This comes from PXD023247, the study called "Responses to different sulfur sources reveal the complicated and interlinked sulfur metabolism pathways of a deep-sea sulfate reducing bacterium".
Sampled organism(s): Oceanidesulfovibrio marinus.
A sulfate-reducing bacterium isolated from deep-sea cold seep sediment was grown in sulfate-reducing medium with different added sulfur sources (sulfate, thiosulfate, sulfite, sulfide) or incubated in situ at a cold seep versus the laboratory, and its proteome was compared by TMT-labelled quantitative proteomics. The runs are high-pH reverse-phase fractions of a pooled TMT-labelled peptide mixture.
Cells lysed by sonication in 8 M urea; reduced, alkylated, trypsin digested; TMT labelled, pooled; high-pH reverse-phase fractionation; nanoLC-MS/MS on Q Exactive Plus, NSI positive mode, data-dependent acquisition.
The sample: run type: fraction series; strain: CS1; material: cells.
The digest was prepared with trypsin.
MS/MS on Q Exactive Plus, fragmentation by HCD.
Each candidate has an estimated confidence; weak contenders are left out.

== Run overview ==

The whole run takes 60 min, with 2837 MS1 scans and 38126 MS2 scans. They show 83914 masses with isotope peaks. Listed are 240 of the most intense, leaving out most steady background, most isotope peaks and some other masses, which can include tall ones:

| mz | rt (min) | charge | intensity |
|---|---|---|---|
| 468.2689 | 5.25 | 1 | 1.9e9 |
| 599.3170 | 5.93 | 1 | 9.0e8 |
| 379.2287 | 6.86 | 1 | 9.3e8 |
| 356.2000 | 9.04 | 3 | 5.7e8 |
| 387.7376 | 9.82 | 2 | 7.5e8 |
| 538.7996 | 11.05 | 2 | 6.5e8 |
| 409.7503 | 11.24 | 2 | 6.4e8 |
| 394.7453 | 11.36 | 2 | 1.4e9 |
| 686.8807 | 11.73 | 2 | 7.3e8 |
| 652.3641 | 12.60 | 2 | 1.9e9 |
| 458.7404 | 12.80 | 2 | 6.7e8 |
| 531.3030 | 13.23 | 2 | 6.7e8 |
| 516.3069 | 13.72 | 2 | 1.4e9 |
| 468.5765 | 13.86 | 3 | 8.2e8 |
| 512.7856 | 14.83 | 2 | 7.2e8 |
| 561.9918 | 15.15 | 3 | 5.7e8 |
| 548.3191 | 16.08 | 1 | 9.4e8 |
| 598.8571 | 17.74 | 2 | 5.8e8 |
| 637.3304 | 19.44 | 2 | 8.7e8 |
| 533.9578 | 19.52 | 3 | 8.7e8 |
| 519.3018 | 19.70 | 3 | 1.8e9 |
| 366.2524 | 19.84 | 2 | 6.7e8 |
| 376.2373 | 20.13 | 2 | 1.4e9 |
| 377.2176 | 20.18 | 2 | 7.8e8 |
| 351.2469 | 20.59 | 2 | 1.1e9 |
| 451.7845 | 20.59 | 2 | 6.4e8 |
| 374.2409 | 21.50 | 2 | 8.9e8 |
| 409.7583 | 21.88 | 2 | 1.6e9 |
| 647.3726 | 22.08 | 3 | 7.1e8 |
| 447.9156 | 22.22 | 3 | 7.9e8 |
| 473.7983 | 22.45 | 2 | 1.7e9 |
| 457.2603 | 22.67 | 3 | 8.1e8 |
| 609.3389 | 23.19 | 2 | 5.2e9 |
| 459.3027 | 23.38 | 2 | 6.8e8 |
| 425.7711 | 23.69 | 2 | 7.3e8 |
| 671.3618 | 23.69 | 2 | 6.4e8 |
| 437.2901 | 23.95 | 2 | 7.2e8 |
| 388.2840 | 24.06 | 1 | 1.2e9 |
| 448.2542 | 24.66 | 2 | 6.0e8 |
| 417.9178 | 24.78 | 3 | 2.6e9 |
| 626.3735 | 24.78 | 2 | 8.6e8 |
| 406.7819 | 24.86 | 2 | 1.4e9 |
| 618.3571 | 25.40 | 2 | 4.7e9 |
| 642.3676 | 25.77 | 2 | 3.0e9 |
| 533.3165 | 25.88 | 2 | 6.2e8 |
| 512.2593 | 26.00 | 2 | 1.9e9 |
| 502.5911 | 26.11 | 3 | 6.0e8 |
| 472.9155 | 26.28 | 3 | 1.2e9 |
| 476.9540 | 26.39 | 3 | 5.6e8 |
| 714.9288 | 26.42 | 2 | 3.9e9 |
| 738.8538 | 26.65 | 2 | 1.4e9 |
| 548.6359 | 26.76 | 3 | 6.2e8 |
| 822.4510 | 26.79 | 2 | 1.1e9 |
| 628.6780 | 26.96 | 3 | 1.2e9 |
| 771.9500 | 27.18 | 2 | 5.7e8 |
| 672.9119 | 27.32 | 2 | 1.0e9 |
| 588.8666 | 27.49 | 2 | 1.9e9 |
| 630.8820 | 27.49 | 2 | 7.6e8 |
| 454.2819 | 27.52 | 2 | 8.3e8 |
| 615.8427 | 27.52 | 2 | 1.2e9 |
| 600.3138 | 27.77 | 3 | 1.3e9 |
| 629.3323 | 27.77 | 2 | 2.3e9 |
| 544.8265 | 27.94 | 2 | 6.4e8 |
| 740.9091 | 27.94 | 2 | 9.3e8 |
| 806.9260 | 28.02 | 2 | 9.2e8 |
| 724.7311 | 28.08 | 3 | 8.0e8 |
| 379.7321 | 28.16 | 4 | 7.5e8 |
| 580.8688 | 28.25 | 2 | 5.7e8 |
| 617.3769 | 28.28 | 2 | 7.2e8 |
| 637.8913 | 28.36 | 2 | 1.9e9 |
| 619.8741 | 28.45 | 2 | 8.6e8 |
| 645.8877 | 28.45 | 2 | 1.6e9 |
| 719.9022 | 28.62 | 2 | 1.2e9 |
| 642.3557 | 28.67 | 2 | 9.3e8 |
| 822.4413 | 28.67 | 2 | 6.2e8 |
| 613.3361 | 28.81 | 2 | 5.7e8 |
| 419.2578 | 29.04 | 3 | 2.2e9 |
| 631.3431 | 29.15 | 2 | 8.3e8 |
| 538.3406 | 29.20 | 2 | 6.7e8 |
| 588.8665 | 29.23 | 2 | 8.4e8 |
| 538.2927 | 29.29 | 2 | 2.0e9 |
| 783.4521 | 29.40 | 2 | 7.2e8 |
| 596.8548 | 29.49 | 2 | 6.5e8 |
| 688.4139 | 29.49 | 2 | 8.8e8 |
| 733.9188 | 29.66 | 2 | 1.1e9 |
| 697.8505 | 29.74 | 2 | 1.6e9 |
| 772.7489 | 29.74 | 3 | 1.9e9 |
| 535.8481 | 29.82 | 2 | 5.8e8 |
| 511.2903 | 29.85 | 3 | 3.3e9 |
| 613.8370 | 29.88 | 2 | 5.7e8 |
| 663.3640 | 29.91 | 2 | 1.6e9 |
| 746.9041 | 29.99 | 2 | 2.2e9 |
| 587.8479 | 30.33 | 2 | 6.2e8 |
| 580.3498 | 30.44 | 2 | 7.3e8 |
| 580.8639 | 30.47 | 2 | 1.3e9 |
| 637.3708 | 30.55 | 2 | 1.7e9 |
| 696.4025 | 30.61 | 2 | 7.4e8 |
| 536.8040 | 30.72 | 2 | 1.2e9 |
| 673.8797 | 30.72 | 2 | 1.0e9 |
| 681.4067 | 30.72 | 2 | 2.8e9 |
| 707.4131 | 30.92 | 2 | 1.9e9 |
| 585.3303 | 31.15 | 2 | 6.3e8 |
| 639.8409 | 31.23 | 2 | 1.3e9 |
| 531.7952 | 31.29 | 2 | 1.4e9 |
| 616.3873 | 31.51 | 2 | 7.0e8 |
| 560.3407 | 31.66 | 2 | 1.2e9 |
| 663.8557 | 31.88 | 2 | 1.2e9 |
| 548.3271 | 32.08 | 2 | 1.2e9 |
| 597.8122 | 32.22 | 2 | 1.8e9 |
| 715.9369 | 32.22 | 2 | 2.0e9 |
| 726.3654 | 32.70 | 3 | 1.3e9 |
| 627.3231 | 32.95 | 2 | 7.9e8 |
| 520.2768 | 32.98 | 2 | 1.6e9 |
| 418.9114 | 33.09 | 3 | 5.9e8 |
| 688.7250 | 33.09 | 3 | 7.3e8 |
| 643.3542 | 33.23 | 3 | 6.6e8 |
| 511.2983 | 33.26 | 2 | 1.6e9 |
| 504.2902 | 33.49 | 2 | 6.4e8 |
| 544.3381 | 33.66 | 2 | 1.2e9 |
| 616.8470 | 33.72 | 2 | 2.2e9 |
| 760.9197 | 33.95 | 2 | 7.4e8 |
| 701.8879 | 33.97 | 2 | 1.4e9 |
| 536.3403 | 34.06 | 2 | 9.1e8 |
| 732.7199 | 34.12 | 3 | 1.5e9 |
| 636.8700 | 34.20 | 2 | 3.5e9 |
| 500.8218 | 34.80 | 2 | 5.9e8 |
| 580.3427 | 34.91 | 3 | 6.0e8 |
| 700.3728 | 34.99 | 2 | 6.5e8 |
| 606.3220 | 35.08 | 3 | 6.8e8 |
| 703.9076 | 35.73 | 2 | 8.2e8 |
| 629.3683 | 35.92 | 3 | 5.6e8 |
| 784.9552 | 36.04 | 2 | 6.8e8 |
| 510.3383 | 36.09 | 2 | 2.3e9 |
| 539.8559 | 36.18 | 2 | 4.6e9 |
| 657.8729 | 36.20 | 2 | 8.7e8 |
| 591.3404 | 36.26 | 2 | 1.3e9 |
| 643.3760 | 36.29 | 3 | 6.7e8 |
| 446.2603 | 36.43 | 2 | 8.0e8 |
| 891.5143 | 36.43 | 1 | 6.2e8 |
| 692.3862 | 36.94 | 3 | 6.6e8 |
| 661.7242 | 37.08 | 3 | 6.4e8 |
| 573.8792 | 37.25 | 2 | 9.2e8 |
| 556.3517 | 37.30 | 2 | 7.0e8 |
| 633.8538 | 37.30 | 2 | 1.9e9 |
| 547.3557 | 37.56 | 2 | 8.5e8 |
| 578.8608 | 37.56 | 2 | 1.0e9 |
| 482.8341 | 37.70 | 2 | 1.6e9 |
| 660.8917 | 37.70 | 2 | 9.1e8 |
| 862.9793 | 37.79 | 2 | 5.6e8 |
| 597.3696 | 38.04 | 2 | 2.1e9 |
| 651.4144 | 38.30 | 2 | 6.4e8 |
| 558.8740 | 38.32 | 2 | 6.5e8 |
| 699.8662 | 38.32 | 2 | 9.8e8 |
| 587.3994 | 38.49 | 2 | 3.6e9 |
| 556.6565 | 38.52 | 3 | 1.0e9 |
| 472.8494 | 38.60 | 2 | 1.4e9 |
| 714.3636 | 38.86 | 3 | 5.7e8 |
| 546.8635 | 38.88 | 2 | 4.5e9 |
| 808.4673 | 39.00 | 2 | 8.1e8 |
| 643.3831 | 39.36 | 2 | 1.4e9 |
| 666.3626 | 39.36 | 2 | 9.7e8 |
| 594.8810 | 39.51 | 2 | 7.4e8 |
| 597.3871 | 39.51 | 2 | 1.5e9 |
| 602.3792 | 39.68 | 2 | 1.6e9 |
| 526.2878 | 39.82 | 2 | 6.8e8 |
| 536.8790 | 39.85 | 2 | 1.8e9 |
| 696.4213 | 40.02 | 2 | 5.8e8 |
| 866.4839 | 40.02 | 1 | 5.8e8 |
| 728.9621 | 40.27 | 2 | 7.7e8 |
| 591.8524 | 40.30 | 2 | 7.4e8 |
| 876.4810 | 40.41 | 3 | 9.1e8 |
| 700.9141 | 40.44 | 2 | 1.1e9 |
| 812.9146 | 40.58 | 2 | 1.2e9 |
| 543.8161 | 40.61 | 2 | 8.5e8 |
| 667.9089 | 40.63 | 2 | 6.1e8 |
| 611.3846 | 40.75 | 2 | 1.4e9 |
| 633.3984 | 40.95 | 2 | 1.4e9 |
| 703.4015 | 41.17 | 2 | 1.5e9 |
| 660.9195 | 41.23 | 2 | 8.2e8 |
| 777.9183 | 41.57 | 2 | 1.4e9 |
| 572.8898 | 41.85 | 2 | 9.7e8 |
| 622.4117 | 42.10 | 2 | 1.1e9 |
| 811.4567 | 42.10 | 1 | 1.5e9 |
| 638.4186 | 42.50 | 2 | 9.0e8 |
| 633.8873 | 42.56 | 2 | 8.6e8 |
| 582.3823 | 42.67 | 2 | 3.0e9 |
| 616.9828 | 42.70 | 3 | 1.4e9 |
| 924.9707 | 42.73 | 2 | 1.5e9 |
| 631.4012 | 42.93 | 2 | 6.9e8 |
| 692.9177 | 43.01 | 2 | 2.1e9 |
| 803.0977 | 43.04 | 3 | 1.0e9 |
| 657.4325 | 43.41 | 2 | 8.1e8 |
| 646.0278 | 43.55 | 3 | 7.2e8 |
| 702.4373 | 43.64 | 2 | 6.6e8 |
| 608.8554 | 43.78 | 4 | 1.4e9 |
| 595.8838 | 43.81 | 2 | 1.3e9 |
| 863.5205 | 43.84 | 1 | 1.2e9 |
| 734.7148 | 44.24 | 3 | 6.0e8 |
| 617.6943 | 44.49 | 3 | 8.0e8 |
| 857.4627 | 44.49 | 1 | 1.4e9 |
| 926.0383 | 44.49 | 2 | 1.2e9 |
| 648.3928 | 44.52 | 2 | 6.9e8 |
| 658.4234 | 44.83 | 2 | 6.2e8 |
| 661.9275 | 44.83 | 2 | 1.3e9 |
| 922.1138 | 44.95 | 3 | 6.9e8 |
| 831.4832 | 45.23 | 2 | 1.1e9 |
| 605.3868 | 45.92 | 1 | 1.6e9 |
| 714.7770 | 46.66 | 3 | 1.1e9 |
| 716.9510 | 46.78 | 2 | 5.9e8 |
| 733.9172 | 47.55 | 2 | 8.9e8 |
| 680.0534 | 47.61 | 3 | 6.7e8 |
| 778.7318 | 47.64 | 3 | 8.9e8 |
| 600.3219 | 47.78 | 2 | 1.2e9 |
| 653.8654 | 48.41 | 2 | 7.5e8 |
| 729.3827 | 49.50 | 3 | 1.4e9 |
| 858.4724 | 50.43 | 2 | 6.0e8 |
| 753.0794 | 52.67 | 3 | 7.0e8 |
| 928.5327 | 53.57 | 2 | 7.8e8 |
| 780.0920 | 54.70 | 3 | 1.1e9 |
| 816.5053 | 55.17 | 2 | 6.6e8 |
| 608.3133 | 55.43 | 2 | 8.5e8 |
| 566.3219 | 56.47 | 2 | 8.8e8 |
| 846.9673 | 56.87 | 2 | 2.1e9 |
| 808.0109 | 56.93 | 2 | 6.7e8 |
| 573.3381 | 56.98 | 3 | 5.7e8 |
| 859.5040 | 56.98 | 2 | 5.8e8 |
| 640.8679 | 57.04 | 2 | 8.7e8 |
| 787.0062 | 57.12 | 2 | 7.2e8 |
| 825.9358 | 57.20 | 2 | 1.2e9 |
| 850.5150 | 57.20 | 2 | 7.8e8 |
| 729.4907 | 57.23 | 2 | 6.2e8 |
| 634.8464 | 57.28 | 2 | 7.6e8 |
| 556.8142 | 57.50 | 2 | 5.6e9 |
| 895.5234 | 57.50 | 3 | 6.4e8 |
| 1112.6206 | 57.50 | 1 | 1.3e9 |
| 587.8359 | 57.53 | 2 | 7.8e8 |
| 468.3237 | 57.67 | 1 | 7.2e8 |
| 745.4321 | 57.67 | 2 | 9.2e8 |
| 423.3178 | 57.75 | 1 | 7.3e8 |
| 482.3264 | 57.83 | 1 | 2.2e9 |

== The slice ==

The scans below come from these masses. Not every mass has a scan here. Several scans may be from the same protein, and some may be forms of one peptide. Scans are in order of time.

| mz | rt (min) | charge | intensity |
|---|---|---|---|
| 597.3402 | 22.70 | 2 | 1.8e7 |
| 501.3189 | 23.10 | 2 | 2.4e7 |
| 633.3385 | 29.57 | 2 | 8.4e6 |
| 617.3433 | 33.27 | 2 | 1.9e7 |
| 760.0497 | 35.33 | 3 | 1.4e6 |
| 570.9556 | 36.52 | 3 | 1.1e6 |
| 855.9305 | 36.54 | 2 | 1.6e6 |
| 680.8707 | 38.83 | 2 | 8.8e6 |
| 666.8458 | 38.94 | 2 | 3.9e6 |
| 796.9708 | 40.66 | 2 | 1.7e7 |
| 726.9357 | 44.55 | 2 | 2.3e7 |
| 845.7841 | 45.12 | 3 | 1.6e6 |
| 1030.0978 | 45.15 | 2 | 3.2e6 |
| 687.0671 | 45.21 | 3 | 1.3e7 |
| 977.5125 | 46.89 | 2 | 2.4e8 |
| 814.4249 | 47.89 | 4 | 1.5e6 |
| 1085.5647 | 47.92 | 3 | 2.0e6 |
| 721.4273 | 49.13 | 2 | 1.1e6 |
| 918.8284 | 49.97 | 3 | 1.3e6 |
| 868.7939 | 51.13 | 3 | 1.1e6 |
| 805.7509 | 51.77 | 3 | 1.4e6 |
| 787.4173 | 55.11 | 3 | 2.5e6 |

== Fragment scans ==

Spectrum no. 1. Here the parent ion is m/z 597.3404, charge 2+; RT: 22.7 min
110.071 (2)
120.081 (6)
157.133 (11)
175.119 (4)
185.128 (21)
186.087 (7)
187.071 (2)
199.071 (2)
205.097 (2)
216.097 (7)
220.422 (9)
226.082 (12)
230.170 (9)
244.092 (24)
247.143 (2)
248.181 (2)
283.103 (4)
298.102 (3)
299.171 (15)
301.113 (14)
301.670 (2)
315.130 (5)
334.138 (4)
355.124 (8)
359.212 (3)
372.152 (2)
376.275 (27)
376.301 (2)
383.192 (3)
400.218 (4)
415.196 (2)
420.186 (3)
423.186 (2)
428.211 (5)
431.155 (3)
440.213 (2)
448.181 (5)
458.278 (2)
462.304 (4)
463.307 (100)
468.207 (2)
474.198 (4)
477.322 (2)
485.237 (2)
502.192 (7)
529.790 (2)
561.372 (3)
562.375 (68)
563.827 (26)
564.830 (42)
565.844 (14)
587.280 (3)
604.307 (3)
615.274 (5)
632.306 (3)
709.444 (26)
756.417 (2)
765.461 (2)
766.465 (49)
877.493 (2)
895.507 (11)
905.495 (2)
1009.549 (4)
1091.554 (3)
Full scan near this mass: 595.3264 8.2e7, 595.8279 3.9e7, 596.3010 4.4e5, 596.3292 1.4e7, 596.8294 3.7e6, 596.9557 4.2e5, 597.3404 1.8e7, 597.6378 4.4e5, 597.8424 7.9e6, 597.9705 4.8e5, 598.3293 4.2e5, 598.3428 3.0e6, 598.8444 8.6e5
Peak annotations:
m/z 120.081: F immonium
m/z 157.133: a2
m/z 185.128: b2
m/z 186.087: int AN
m/z 187.071: int EG
m/z 205.097: int GF
m/z 216.097: int NE-CO
m/z 226.082: int NE-H2O
m/z 230.170: tag ion
m/z 244.092: int NE
m/z 247.143: int FV
m/z 283.103: int NEG-H2O
m/z 299.171: b3
m/z 301.113: int NEG
m/z 315.130: int ANE
m/z 334.138: int EGF
m/z 372.152: int ANEG
m/z 376.275: y1
m/z 400.218: a4
m/z 428.211: b4
m/z 448.181: int NEGF
m/z 463.307: y2
m/z 468.207: b5-NH3
m/z 485.237: b5
m/z 562.375: y3
m/z 604.307: a6
m/z 615.274: b6-NH3
m/z 632.306: b6
m/z 709.444: y4
m/z 766.465: y5
m/z 877.493: y6-H2O
m/z 895.507: y6
m/z 1009.549: y7
Candidates, best first:
1. LANEGFVSK[+229.1629] [99%]

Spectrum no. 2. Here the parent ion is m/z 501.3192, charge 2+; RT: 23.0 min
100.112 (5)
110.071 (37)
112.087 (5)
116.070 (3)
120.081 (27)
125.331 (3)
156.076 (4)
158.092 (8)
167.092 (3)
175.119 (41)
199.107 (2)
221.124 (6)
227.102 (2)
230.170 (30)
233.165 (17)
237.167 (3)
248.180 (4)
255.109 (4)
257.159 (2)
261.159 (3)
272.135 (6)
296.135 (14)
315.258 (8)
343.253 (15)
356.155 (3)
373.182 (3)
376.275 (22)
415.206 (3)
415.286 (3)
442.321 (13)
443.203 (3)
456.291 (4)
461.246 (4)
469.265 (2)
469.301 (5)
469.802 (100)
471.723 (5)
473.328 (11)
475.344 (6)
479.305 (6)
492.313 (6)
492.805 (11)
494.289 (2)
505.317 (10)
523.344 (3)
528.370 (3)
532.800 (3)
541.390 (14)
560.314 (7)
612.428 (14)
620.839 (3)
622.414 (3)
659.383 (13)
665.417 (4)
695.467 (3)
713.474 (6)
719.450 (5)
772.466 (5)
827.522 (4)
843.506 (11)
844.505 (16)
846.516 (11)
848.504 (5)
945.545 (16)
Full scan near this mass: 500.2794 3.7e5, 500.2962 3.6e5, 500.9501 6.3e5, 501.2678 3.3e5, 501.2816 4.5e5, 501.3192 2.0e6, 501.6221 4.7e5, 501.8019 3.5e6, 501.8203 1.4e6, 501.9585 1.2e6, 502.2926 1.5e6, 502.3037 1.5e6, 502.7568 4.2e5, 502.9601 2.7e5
Peak annotations:
m/z 112.087: R-NH3 immonium
m/z 158.092: y1-NH3
m/z 175.119: y1
m/z 230.170: tag ion
m/z 272.135: y2-NH3
m/z 315.258: a1
m/z 343.253: b1
m/z 373.182: y3-NH3
m/z 442.321: b2
m/z 461.246: y4
m/z 492.313: precursor-H2O++
m/z 492.805: precursor-NH3++
m/z 541.390: b3
m/z 560.314: y5
m/z 612.428: b4
m/z 659.383: y6
m/z 695.467: b5-H2O
m/z 713.474: b5
m/z 827.522: b6
Candidates, best first:
1. [+229.1629]-LVVATNR [99%]

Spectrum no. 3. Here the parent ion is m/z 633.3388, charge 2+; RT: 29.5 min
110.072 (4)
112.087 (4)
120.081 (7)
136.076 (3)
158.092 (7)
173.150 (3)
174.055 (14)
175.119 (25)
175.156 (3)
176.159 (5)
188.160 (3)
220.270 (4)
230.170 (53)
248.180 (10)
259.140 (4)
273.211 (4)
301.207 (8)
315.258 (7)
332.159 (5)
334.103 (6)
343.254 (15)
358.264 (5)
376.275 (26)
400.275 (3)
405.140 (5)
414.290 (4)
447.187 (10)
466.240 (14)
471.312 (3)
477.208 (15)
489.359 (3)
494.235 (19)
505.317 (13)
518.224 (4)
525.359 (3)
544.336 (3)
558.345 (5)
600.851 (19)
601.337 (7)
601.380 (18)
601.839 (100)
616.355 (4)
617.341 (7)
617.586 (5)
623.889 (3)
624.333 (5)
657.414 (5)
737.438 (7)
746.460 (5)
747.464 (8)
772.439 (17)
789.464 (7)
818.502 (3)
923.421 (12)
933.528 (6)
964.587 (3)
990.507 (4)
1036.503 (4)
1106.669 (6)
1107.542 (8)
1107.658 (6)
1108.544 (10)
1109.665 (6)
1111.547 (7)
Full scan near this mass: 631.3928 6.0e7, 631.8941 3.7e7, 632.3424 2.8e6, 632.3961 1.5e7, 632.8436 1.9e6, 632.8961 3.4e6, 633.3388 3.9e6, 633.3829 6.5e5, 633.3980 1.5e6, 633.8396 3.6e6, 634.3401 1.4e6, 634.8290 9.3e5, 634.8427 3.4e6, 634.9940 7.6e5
Peak annotations:
m/z 112.087: R-NH3 immonium
m/z 158.092: y1-NH3
m/z 175.119: y1
m/z 230.170: tag ion
m/z 259.140: y2-NH3
m/z 315.258: a1
m/z 343.254: b1
m/z 400.275: b2
m/z 471.312: b3
m/z 477.208: y3-NH3
m/z 494.235: y3
m/z 558.345: b4
m/z 624.333: precursor-H2O++
m/z 657.414: b5
m/z 772.439: b6
m/z 923.421: y8
m/z 990.507: b7
Candidates, best first:
1. [+229.1629]-LGASVDW[+31.9898]TR [90%]

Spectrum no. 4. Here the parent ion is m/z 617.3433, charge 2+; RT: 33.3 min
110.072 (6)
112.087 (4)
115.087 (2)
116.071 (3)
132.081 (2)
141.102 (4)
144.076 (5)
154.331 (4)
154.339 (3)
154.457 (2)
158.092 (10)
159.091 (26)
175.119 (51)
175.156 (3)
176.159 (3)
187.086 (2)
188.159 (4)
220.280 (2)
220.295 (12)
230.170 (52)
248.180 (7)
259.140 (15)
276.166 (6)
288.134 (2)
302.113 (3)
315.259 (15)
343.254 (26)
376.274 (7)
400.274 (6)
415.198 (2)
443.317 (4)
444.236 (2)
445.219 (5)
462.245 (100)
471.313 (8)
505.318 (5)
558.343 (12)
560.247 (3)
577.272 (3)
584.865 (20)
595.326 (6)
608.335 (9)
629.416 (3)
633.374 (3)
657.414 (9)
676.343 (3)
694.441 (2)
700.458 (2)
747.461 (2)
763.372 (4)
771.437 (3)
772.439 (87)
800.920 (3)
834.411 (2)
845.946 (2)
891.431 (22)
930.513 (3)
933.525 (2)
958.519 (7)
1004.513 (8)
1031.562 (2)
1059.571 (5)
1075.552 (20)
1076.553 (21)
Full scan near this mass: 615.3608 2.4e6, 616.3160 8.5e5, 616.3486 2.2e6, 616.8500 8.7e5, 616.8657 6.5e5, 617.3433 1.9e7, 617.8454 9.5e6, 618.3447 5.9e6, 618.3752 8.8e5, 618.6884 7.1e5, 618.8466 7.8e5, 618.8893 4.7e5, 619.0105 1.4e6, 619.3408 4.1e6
Against scan 3, the neutral mass is about 31.99 Da lighter. The peaks in common include scan 3's b1, b2, b3, b4, b5, b6 and y1. Moved by the same mass: scan 3's b7 to 958.519, y3 to 462.245, y8 to 891.431.
Peak annotations:
m/z 112.087: R-NH3 immonium
m/z 158.092: y1-NH3
m/z 159.091: W immonium
m/z 175.119: y1
m/z 230.170: tag ion
m/z 259.140: y2-NH3
m/z 276.166: y2
m/z 288.134: int WT
m/z 302.113: int DW
m/z 315.259: a1
m/z 343.254: b1
m/z 400.274: b2
m/z 443.317: a3
m/z 444.236: y3-H2O
m/z 445.219: y3-NH3
m/z 462.245: y3
m/z 471.313: b3
m/z 558.343: b4
m/z 560.247: y4-NH3
m/z 577.272: y4
m/z 608.335: precursor-H2O++
m/z 629.416: a5
m/z 657.414: b5
m/z 676.343: y5
m/z 763.372: y6
m/z 772.439: b6
m/z 834.411: y7
m/z 891.431: y8
m/z 958.519: b7
m/z 1059.571: b8
Candidates, best first:
1. [+229.1629]-LGASVDWTR [99%]

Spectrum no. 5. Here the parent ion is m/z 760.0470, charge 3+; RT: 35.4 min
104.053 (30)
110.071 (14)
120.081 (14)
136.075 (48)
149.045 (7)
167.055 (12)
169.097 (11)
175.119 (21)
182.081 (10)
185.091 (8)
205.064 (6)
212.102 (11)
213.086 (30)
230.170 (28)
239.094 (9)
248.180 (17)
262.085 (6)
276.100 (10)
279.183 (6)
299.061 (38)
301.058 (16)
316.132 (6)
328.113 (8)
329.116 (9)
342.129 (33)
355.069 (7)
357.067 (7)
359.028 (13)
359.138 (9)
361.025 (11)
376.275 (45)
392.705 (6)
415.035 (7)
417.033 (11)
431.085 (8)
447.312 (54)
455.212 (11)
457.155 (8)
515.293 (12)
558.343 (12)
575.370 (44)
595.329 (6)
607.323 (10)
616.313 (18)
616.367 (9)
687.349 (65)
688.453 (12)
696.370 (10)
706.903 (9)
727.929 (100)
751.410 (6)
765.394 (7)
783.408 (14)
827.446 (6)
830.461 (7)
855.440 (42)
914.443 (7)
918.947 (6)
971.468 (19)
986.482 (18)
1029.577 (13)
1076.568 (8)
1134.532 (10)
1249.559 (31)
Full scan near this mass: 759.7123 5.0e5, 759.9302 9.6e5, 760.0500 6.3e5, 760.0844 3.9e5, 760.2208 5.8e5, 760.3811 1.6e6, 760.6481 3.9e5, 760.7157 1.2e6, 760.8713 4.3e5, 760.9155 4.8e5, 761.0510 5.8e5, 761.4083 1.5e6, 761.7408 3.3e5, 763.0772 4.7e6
Peak annotations:
m/z 104.053: M immonium
m/z 136.075: Y immonium
m/z 230.170: tag ion
m/z 276.100: int SMG
m/z 328.113: int DPD
m/z 342.129: int PDE
m/z 376.275: y1
m/z 447.312: y2
m/z 455.212: int PDEL
m/z 457.155: int DPDE
m/z 515.293: y7++
m/z 558.343: y3-NH3
m/z 575.370: y3
m/z 595.329: b3
m/z 688.453: y4
m/z 696.370: b4
m/z 765.394: b5-H2O
m/z 783.408: b5
m/z 914.443: b6
m/z 971.468: b7
m/z 1029.577: y7
m/z 1134.532: b8
m/z 1249.559: b9
Candidates, best first:
1. [+229.1629]-TYTTSMGYDPDELQAK[+229.1629] [99%]
Further peaks fit a co-eluting peptide: [+229.1629]-EEGAAPAMPGGM[+15.9949]GGMGGMGGM[+15.9949]Y/3 at m/z 759.65, with y1 182.081, y2 329.116, b4 616.313, b5 687.349, b7 855.440, b8 986.482

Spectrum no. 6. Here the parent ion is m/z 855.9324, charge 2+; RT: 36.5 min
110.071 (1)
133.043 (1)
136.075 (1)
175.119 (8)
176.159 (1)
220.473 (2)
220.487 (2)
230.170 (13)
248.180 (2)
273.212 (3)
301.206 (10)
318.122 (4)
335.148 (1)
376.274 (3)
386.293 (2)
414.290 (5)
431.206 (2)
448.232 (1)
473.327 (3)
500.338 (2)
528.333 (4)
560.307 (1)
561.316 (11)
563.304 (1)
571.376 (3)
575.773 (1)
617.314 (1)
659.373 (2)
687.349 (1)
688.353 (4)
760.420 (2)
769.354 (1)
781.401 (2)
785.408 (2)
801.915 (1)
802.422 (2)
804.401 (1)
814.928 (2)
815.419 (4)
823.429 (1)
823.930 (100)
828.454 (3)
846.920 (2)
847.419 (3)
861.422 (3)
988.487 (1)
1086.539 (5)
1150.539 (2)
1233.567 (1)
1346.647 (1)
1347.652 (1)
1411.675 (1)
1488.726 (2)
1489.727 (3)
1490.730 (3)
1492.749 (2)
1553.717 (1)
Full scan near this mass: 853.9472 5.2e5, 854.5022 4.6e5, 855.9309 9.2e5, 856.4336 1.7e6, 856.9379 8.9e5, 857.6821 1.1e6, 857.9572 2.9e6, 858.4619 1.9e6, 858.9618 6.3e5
Peak annotations:
m/z 133.043: C(cam) immonium
m/z 175.119: y1
m/z 230.170: tag ion
m/z 273.212: a1
m/z 301.206: b1
m/z 318.122: y2-NH3
m/z 335.148: y2
m/z 386.293: a2
m/z 414.290: b2
m/z 431.206: y3-NH3
m/z 448.232: y3
m/z 500.338: a3
m/z 528.333: b3
m/z 561.316: y4
m/z 659.373: b4
m/z 760.420: b5
m/z 804.401: y6
m/z 823.930: precursor-CH4SO++
m/z 846.920: precursor-H2O++
m/z 847.419: precursor-NH3++
m/z 988.487: y8-CH4SO
m/z 1086.539: b8-CH4SO
m/z 1150.539: b8
m/z 1233.567: y10-CH4SO
m/z 1346.647: y11-CH4SO
m/z 1347.652: y11-CH4SO 13C
Candidates, best first:
1. [+229.1629]-ALNMTM[+15.9949]QDILC[+57.0215]R [99%]

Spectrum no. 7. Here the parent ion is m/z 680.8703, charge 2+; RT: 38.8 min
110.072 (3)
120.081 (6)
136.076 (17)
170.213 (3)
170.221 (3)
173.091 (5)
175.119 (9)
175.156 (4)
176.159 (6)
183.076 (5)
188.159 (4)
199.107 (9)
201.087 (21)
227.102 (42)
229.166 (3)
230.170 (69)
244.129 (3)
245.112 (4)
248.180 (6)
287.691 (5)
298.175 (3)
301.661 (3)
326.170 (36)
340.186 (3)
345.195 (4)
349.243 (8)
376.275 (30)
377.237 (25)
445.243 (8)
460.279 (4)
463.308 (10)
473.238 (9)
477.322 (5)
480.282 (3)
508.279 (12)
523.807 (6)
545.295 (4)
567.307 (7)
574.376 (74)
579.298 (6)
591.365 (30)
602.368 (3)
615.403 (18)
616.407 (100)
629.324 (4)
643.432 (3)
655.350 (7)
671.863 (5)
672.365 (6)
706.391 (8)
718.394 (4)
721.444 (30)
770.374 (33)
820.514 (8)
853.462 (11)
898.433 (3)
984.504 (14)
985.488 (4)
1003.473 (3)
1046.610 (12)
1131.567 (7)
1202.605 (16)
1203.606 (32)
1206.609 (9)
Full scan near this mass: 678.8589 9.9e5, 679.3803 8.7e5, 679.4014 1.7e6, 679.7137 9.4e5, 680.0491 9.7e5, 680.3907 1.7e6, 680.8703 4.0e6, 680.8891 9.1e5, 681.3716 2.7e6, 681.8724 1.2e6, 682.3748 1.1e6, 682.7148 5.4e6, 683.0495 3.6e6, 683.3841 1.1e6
Peak annotations:
m/z 120.081: F immonium
m/z 230.170: tag ion
m/z 349.243: a1
m/z 376.275: y1
m/z 377.237: b1
m/z 463.308: y2
m/z 480.282: a2
m/z 508.279: b2
m/z 591.365: y3
m/z 655.350: b3
m/z 671.863: precursor-H2O++
m/z 672.365: precursor-H2O++ 13C
m/z 706.391: y4
m/z 770.374: b4
m/z 853.462: y5
m/z 898.433: b5
m/z 984.504: y6
Candidates, best first:
1. [+229.1629]-FMFDQSK[+229.1629] [99%]

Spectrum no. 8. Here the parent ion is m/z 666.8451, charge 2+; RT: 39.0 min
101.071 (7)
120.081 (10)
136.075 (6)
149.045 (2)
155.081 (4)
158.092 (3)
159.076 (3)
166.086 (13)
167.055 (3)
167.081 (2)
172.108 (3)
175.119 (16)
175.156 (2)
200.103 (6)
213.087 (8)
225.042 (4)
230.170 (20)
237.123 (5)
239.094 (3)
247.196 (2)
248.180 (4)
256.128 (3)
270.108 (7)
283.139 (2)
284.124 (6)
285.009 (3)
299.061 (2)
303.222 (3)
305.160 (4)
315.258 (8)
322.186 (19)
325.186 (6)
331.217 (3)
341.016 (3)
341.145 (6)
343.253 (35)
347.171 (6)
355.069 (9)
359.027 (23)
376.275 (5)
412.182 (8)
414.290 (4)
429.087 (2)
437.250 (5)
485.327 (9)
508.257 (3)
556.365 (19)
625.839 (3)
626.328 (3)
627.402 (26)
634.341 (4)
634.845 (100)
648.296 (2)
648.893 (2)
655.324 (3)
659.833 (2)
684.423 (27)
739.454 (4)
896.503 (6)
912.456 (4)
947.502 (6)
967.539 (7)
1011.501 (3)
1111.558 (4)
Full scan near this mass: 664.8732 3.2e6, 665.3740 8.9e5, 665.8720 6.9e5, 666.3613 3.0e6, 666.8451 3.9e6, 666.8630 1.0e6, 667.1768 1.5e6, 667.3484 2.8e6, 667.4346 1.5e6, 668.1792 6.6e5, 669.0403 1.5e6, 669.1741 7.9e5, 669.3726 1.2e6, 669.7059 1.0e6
Peak annotations:
m/z 120.081: F immonium
m/z 158.092: y1-NH3
m/z 175.119: y1
m/z 230.170: tag ion
m/z 303.222: a1
m/z 305.160: y2-NH3
m/z 322.186: y2
m/z 331.217: b1
m/z 634.845: precursor-CH4SO++
m/z 655.324: y5
m/z 947.502: b7-CH4SO
m/z 1011.501: b7
Candidates, best first:
1. [+229.1629]-TM[+15.9949]SIFGEFR [90%]

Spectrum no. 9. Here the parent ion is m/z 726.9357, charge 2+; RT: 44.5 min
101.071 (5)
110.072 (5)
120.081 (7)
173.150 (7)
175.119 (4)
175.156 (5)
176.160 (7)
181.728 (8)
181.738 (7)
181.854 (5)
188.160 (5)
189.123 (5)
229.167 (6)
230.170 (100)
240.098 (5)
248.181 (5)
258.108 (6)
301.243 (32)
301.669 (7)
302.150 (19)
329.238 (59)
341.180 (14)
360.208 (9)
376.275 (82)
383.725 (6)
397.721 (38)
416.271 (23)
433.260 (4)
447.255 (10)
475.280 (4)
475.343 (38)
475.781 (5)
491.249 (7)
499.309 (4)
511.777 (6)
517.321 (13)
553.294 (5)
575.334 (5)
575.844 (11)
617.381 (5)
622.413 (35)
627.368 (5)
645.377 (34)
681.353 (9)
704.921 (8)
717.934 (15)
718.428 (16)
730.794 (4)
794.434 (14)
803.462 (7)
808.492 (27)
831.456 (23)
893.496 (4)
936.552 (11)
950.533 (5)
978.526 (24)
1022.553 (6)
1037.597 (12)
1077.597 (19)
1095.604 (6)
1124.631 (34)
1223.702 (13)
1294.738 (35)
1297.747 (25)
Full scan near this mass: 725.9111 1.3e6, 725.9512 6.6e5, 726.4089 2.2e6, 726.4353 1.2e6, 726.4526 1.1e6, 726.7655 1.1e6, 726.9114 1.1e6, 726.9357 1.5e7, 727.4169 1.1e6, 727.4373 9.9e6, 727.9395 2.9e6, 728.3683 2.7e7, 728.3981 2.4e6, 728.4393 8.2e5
Peak annotations:
m/z 101.071: Q immonium
m/z 120.081: F immonium
m/z 230.170: tag ion
m/z 301.243: a1
m/z 329.238: b1
m/z 376.275: y1
m/z 416.271: b2
m/z 475.343: y2
m/z 499.309: b3-H2O
m/z 517.321: b3
m/z 617.381: a4
m/z 622.413: y3
m/z 627.368: b4-H2O
m/z 645.377: b4
m/z 717.934: precursor-H2O++
m/z 718.428: precursor-NH3++
m/z 803.462: a5
m/z 808.492: y4
m/z 831.456: b5
m/z 936.552: y5
m/z 950.533: a6
m/z 978.526: b6
m/z 1037.597: y6
m/z 1077.597: b7
m/z 1124.631: y7
Candidates, best first:
1. [+229.1629]-VSTQWFVK[+229.1629] [99%]

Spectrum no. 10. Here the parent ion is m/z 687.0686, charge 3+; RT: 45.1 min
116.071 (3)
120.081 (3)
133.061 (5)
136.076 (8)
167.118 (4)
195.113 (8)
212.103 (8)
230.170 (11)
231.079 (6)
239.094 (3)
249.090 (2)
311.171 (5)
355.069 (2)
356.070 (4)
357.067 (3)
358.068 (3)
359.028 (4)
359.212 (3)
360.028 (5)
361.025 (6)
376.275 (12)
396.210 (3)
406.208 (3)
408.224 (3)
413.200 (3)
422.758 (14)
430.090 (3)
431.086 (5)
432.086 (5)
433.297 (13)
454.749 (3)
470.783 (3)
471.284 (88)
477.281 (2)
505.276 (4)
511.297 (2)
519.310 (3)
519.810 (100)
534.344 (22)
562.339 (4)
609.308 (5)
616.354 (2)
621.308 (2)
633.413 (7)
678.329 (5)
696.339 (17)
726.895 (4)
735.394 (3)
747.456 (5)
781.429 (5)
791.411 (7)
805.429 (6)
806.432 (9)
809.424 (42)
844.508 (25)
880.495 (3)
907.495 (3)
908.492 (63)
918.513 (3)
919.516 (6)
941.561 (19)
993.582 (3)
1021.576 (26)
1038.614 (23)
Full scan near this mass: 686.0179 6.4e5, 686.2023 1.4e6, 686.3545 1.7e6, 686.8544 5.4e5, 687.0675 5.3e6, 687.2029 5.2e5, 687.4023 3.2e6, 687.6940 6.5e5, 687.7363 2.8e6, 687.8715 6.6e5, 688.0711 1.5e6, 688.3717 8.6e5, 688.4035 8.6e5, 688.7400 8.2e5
Peak annotations:
m/z 136.076: Y immonium
m/z 167.118: int PP-CO
m/z 195.113: int PP
m/z 212.103: int PN
m/z 230.170: tag ion
m/z 311.171: int PNV
m/z 359.212: b1
m/z 376.275: y1
m/z 406.208: int PPPN
m/z 408.224: int PPNV
m/z 422.758: y6++
m/z 433.297: y2
m/z 471.284: y7++
m/z 505.276: int PPPNV
m/z 511.297: y8-NH3++
m/z 519.810: y8++
m/z 534.344: y3
m/z 609.308: b3
m/z 633.413: y4
m/z 678.329: b4-H2O
m/z 696.339: b4
m/z 747.456: y5
m/z 781.429: a5
m/z 791.411: b5-H2O
m/z 809.424: b5
m/z 844.508: y6
m/z 880.495: a6
m/z 908.492: b6
m/z 941.561: y7
m/z 993.582: a7
m/z 1021.576: b7
m/z 1038.614: y8
Candidates, best first:
1. [+229.1629]-ESYSIVIPPPNVTGK[+229.1629] [99%]

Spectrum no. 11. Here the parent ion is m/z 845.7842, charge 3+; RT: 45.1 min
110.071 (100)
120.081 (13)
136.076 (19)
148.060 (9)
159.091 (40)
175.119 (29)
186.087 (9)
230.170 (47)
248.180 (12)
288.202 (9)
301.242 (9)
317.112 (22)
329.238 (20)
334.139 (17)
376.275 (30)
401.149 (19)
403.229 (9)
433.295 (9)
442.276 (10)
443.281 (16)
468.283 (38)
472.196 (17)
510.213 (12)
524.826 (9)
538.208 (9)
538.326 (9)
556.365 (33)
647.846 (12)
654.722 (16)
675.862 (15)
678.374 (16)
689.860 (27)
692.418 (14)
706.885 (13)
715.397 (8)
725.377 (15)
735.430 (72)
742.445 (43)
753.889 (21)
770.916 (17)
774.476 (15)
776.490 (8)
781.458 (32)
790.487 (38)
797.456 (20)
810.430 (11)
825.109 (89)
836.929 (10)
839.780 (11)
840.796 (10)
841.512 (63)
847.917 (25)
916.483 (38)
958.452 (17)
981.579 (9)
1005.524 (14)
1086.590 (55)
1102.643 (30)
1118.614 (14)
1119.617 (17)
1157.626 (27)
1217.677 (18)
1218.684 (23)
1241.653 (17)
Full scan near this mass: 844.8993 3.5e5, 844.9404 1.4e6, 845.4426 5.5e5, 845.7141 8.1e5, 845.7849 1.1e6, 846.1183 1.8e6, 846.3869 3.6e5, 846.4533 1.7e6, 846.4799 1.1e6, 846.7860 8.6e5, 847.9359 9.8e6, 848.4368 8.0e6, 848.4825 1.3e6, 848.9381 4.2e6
Peak annotations:
m/z 110.071: H immonium
m/z 159.091: W immonium
m/z 175.119: y1
m/z 230.170: tag ion
m/z 401.149: int PGMD
m/z 403.229: y3
m/z 443.281: b2
m/z 538.208: int PGMDH
m/z 556.365: b3
m/z 647.846: y12++
m/z 689.860: b10++
m/z 725.377: b11++
m/z 742.445: b4
m/z 753.889: b12++
m/z 810.430: b13++
m/z 839.780: precursor-H2O+++
m/z 841.512: b5
m/z 847.917: y16++
m/z 916.483: y8
m/z 1086.590: y10
m/z 1157.626: y11
m/z 1241.653: b9
Candidates, best first:
1. [+229.1629]-NVLWVPGMDHAGIATQNVVER [98%]

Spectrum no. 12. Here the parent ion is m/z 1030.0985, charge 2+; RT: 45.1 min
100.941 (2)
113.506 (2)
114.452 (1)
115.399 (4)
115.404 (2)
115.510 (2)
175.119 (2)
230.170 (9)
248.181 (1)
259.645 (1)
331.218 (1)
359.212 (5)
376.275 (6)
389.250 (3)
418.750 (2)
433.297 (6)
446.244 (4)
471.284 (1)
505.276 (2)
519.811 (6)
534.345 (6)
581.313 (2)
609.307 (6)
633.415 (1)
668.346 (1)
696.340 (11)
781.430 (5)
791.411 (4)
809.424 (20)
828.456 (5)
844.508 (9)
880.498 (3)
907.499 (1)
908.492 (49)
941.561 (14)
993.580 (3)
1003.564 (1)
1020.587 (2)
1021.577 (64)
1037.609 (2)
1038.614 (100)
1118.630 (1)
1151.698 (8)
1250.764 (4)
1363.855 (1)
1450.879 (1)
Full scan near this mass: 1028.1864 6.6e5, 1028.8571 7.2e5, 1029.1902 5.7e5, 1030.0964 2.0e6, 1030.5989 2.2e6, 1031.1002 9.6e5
The same neutral mass as scan 10, at another charge and at about the same time. Recurring here: scan 10's y2, y3, y4, y6, y7, y7++, y8 and y8++.
Peak annotations:
m/z 230.170: tag ion
m/z 331.218: a1
m/z 359.212: b1
m/z 376.275: y1
m/z 433.297: y2
m/z 446.244: b2
m/z 471.284: y7++
m/z 505.276: int PPPNV
m/z 519.811: y8++
m/z 534.345: y3
m/z 581.313: a3
m/z 609.307: b3
m/z 633.415: y4
m/z 668.346: a4
m/z 696.340: b4
m/z 781.430: a5
m/z 791.411: b5-H2O
m/z 809.424: b5
m/z 844.508: y6
m/z 880.498: a6
m/z 908.492: b6
m/z 941.561: y7
m/z 993.580: a7
m/z 1003.564: b7-H2O
m/z 1021.577: b7
m/z 1038.614: y8
m/z 1118.630: b8
m/z 1151.698: y9
m/z 1250.764: y10
m/z 1363.855: y11
m/z 1450.879: y12
Candidates, best first:
1. [+229.1629]-ESYSIVIPPPNVTGK[+229.1629] [99%]

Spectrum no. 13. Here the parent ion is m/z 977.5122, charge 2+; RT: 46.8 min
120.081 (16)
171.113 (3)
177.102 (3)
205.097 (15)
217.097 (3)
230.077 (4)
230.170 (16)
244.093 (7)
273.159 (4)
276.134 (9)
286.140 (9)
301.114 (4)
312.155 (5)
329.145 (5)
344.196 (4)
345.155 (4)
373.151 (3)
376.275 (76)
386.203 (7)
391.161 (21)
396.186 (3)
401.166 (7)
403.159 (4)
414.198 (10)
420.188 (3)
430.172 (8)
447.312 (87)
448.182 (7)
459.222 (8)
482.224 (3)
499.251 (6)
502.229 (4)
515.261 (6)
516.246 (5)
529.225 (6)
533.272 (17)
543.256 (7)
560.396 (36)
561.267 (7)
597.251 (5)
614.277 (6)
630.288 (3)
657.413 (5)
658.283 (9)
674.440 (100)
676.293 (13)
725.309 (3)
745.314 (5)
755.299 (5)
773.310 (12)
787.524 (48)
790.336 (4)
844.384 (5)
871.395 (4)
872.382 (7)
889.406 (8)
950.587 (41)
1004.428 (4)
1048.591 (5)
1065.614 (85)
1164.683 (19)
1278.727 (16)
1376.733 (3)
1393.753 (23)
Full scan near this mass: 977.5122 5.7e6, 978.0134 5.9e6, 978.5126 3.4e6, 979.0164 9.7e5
Peak annotations: nothing assigned
Candidates, best first: unassigned

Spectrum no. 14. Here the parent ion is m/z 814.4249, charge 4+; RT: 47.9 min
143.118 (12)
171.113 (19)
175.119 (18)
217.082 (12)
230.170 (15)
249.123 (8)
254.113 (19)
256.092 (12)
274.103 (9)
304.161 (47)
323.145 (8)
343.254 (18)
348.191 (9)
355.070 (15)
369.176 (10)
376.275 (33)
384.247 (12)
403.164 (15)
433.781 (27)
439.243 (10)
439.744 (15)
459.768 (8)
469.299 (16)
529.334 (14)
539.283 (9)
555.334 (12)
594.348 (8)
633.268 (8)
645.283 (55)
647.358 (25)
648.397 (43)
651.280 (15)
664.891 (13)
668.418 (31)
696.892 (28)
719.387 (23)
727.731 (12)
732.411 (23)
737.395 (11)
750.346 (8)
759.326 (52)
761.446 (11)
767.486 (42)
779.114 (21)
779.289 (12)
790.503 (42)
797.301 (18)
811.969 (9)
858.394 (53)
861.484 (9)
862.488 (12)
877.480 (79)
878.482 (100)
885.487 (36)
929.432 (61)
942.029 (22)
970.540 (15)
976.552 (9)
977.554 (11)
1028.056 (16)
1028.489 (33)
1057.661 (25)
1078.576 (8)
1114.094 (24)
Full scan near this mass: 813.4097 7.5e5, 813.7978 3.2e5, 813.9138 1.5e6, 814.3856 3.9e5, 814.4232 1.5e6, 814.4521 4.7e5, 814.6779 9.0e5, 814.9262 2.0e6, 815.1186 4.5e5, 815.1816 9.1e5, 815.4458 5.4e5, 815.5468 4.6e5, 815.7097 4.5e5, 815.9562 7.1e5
Peak annotations:
m/z 143.118: int VA-CO
m/z 171.113: int VA
m/z 175.119: y1
m/z 217.082: int DT
m/z 230.170: tag ion
m/z 256.092: int GDT-H2O
m/z 274.103: int GDT
m/z 304.161: y2
m/z 323.145: y5++
m/z 343.254: b1
m/z 555.334: b3
m/z 645.283: y5
m/z 648.397: b10++
m/z 668.418: b4
m/z 759.326: y6
m/z 761.446: b12++
m/z 767.486: b5
m/z 811.969: b13++
m/z 858.394: y7
m/z 885.487: b14++
m/z 929.432: y8
m/z 942.029: b15++
m/z 970.540: b16++
m/z 1028.056: b17++
m/z 1078.576: b18++
m/z 1114.094: b19++
Candidates, best first:
1. [+229.1629]-LPDLVVATTRPETM[+15.9949]LGDTAVAVNPEDER [99%]

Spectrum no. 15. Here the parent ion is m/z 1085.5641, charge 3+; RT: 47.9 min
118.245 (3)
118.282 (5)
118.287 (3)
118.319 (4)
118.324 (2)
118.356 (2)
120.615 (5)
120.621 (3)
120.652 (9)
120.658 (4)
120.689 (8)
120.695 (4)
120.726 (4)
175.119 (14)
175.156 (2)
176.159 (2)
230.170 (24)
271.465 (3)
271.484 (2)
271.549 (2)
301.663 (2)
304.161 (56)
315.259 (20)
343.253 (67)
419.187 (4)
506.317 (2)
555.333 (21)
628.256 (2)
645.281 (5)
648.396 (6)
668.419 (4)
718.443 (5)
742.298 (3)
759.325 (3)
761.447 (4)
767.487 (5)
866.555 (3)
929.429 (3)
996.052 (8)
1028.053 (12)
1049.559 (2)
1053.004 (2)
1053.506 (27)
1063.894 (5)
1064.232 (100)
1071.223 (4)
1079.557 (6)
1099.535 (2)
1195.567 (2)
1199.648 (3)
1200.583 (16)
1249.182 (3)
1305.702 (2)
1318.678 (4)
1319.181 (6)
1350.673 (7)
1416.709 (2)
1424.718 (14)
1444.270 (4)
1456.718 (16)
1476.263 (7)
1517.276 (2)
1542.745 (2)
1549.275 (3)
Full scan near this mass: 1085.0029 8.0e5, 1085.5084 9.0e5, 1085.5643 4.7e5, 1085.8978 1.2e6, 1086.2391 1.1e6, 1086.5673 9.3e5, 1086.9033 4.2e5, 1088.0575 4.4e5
Same neutral mass as scan 14, in a different charge state and at about the same time. The peaks in common include that scan's b10++, b12++, b17++, y1, y2, y5, y6 and y8.
Peak annotations:
m/z 175.119: y1
m/z 230.170: tag ion
m/z 304.161: y2
m/z 315.259: a1
m/z 343.253: b1
m/z 419.187: y3
m/z 555.333: b3
m/z 628.256: y5-NH3
m/z 645.281: y5
m/z 648.396: b10++
m/z 668.419: b4
m/z 742.298: y6-NH3
m/z 759.325: y6
m/z 761.447: b12++
m/z 767.487: b5
m/z 866.555: b6
m/z 929.429: y8
m/z 1028.053: b17++
m/z 1064.232: precursor-CH4SO+++
m/z 1079.557: precursor-H2O+++
m/z 1099.535: y10
m/z 1200.583: y11
m/z 1305.702: b23++
m/z 1318.678: y25-CH4SO++
m/z 1319.181: y25-CH4SO++ 13C
m/z 1350.673: y25++
m/z 1424.718: y27-CH4SO++
m/z 1456.718: y27++
m/z 1476.263: b26++
Candidates, best first:
1. [+229.1629]-LPDLVVATTRPETM[+15.9949]LGDTAVAVNPEDER [99%]

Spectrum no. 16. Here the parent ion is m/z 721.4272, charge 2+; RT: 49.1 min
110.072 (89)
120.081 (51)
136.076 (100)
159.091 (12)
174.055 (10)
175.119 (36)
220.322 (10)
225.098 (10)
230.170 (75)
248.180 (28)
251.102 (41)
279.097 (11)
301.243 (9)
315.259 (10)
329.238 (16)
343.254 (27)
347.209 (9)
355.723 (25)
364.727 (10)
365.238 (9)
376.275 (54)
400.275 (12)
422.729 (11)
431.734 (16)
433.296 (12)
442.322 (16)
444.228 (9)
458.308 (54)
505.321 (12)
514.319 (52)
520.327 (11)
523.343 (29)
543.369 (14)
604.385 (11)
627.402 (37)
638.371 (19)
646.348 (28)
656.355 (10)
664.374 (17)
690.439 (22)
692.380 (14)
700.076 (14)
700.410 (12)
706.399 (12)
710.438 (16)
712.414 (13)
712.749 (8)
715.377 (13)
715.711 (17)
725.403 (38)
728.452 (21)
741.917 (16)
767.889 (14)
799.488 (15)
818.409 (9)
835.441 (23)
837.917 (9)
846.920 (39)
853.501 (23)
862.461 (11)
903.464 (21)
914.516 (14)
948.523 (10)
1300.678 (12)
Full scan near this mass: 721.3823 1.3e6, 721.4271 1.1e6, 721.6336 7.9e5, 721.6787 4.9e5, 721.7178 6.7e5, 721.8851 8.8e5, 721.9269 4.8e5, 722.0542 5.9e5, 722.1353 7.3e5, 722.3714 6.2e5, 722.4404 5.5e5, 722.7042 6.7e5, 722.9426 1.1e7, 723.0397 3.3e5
Peak annotations: nothing assigned
Candidates, best first: not identified

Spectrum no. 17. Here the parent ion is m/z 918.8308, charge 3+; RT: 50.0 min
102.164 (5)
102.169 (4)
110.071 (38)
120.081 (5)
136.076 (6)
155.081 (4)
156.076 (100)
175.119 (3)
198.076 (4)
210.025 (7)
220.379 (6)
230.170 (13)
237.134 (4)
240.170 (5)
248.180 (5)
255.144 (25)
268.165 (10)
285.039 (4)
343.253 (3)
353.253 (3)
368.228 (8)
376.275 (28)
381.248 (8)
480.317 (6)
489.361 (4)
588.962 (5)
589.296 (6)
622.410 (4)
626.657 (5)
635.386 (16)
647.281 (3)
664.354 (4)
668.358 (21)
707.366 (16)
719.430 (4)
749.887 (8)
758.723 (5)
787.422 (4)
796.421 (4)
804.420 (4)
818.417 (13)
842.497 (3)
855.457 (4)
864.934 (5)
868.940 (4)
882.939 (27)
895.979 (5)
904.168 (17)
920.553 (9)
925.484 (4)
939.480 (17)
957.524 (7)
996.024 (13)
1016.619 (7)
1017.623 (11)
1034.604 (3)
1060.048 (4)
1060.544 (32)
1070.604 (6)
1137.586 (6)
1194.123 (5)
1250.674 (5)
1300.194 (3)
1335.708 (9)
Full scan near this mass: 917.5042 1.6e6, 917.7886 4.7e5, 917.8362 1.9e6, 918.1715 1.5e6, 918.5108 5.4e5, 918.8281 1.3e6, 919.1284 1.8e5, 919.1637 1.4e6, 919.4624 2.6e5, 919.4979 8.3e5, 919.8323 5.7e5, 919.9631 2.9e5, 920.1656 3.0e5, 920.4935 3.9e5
Peak annotations: nothing assigned
Candidates, best first: not identified

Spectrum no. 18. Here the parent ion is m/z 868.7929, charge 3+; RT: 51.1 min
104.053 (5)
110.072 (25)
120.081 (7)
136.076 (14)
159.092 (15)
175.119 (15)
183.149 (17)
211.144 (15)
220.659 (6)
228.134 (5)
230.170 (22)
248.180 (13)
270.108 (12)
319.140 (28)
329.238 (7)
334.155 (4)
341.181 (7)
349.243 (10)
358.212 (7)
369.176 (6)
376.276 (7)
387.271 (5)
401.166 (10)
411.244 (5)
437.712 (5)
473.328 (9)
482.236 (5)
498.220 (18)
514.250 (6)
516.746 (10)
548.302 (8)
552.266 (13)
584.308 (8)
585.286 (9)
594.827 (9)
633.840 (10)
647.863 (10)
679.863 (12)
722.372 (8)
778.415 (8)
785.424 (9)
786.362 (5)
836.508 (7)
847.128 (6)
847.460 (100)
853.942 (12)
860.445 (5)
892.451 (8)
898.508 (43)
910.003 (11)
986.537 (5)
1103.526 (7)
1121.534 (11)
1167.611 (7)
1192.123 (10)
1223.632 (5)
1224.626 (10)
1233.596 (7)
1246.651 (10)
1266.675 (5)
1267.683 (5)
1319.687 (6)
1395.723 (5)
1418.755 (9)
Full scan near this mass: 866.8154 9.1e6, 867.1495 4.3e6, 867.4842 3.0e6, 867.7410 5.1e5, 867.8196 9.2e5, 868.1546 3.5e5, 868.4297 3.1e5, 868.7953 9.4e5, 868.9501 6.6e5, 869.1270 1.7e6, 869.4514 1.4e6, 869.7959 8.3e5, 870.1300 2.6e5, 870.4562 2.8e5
Peak annotations:
m/z 104.053: M immonium
m/z 120.081: F immonium
m/z 136.076: Y immonium
m/z 175.119: y1
m/z 230.170: tag ion
m/z 349.243: a1
m/z 387.271: y3
m/z 679.863: b7++
m/z 722.372: b4-CH4SO
m/z 847.460: precursor-CH4SO+++
m/z 910.003: y13++
m/z 986.537: y8
m/z 1246.651: y10
Candidates, best first:
1. [+229.1629]-FM[+15.9949]FDQSK[+229.1629]PYPEMIELVR [90%]

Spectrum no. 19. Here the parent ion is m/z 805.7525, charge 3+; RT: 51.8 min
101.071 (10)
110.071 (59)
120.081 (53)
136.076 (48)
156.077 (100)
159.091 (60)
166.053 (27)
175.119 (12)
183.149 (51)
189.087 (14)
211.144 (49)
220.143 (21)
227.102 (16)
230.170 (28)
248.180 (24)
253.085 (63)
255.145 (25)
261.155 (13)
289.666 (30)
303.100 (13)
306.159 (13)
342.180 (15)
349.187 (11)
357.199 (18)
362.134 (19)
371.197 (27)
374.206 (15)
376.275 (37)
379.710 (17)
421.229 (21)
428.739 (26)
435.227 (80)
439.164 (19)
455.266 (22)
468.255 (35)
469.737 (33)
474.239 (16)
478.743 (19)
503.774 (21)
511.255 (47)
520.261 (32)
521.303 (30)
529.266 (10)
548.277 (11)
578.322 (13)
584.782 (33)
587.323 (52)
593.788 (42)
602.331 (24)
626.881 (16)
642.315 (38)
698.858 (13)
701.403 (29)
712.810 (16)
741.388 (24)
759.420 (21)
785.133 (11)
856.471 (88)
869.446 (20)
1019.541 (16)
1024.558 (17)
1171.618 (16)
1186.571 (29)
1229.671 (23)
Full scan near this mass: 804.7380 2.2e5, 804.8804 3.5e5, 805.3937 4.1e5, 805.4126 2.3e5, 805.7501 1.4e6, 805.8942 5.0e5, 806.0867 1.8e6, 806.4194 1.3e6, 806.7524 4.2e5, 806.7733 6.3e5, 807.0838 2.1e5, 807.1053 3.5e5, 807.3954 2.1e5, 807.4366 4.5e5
Peak annotations:
m/z 101.071: Q immonium
m/z 110.071: H immonium
m/z 120.081: F immonium
m/z 136.076: Y immonium
m/z 156.077: y1
m/z 183.149: int PI-CO
m/z 189.087: int ST
m/z 211.144: int PI
m/z 227.102: int EP
m/z 230.170: tag ion
m/z 255.145: y2
m/z 261.155: b3++
m/z 289.666: b4++
m/z 342.180: int PPF
m/z 371.197: b5++
m/z 374.206: int PIY
m/z 428.739: y7++
m/z 435.227: b6++
m/z 455.266: int PPFL
m/z 469.737: b7-H2O++
m/z 478.743: b7++
m/z 520.261: b8-H2O++
m/z 521.303: b3
m/z 529.266: b8++
m/z 578.322: b4
m/z 584.782: b9-H2O++
m/z 593.788: b9++
m/z 602.331: int PPFLF
m/z 642.315: b10++
m/z 698.858: b11++
m/z 701.403: int PPFLFV
m/z 741.388: b5
m/z 759.420: y6
m/z 856.471: y7
m/z 869.446: b6
m/z 1019.541: y8
m/z 1186.571: b9
m/z 1229.671: y10
Candidates, best first:
1. [+229.1629]-GPHGYQSTEPIYPPFLFVH [99%]

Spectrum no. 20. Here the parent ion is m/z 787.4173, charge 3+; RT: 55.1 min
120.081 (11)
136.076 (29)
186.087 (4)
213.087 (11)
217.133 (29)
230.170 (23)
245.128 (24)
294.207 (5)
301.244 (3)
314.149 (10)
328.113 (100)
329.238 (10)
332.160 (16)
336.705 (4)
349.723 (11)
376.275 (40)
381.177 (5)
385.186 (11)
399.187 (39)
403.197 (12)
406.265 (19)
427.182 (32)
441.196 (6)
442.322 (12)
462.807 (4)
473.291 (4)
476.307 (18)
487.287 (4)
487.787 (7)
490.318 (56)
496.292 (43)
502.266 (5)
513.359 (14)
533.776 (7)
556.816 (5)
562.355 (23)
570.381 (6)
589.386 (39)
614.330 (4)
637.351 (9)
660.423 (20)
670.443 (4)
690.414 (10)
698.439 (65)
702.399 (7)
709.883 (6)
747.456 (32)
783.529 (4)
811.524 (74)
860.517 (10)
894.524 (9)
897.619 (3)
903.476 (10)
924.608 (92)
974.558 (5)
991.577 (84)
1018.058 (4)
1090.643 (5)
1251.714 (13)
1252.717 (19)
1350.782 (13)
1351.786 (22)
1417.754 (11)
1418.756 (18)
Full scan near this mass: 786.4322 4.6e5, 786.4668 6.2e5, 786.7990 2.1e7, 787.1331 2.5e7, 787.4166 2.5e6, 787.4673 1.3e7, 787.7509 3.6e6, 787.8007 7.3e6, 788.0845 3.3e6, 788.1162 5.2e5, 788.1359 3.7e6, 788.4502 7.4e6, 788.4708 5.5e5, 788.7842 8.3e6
Peak annotations:
m/z 120.081: F immonium
m/z 136.076: Y immonium
m/z 230.170: tag ion
m/z 376.275: y1
m/z 476.307: b2
m/z 562.355: y2
m/z 690.414: y3
m/z 702.399: b4
m/z 860.517: y5
m/z 903.476: b6
Candidates, best first:
1. [+229.1629]-FVPESNYTDAFGLQWK[+229.1629] [90%]

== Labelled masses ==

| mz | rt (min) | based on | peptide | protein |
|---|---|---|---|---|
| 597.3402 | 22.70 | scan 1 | LANEGFVSK[+229.1629] | valS |
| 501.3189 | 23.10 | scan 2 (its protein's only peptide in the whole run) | [+229.1629]-LVVATNR | Sigma-54-dependent Fis family transcriptional regulator (A0A6P1ZJ91) (rests on one peptide) |
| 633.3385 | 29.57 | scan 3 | [+229.1629]-LGASVDW[+31.9898]TR | valS |
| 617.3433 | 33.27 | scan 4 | [+229.1629]-LGASVDWTR | valS |
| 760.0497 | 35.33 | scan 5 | [+229.1629]-TYTTSMGYDPDELQAK[+229.1629] | Iron ABC transporter substrate-binding protein (A0ABX6NG08) |
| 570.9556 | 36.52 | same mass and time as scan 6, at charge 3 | [+229.1629]-ALNMTM[+15.9949]QDILC[+57.0215]R | valS |
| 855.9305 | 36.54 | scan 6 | [+229.1629]-ALNMTM[+15.9949]QDILC[+57.0215]R | valS |
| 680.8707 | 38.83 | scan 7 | [+229.1629]-FMFDQSK[+229.1629] | HAD family phosphatase (A0A6P1ZF41) |
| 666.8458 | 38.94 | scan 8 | [+229.1629]-TM[+15.9949]SIFGEFR | Iron ABC transporter substrate-binding protein (A0ABX6NG08) |
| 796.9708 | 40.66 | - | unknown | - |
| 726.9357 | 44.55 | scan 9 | [+229.1629]-VSTQWFVK[+229.1629] | valS |
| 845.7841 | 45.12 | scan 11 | [+229.1629]-NVLWVPGMDHAGIATQNVVER | valS |
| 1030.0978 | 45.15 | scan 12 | [+229.1629]-ESYSIVIPPPNVTGK[+229.1629] | valS |
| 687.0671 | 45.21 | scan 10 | [+229.1629]-ESYSIVIPPPNVTGK[+229.1629] | valS |
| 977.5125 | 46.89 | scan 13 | unknown | - |
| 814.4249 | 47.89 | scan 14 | [+229.1629]-LPDLVVATTRPETM[+15.9949]LGDTAVAVNPEDER | valS |
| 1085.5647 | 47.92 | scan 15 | [+229.1629]-LPDLVVATTRPETM[+15.9949]LGDTAVAVNPEDER | valS |
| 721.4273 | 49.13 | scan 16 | unknown | - |
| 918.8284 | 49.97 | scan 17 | unknown | - |
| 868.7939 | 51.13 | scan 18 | [+229.1629]-FM[+15.9949]FDQSK[+229.1629]PYPEMIELVR | HAD family phosphatase (A0A6P1ZF41) |
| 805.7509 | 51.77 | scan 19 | [+229.1629]-GPHGYQSTEPIYPPFLFVH | Iron ABC transporter substrate-binding protein (A0ABX6NG08) |
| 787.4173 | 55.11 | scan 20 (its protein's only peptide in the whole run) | [+229.1629]-FVPESNYTDAFGLQWK[+229.1629] | Class I SAM-dependent methyltransferase (A0ABX6NDH1) (rests on one peptide) |

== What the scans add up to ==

- Scans 1, 3, 4, 6, 9, 10, 11, 12, 14 and 15: 7 peptides of Valine--tRNA ligase (valS, A0ABX6NJ08). These scans cover residues 38-52, 58-69, 77-97, 136-144, 218-245, 365-372 and 852-860 of its 896 residues.
- Scans 5, 8 and 19: 3 peptides of Iron ABC transporter substrate-binding protein (E8L03_11690, A0ABX6NG08). These scans cover residues 98-106, 127-142 and 217-235 of its 375 residues.
- Scans 7 and 18: 2 peptides of HAD family phosphatase (DQK91_13320, A0A6P1ZF41). These scans cover residues 90-106 of its 218 residues.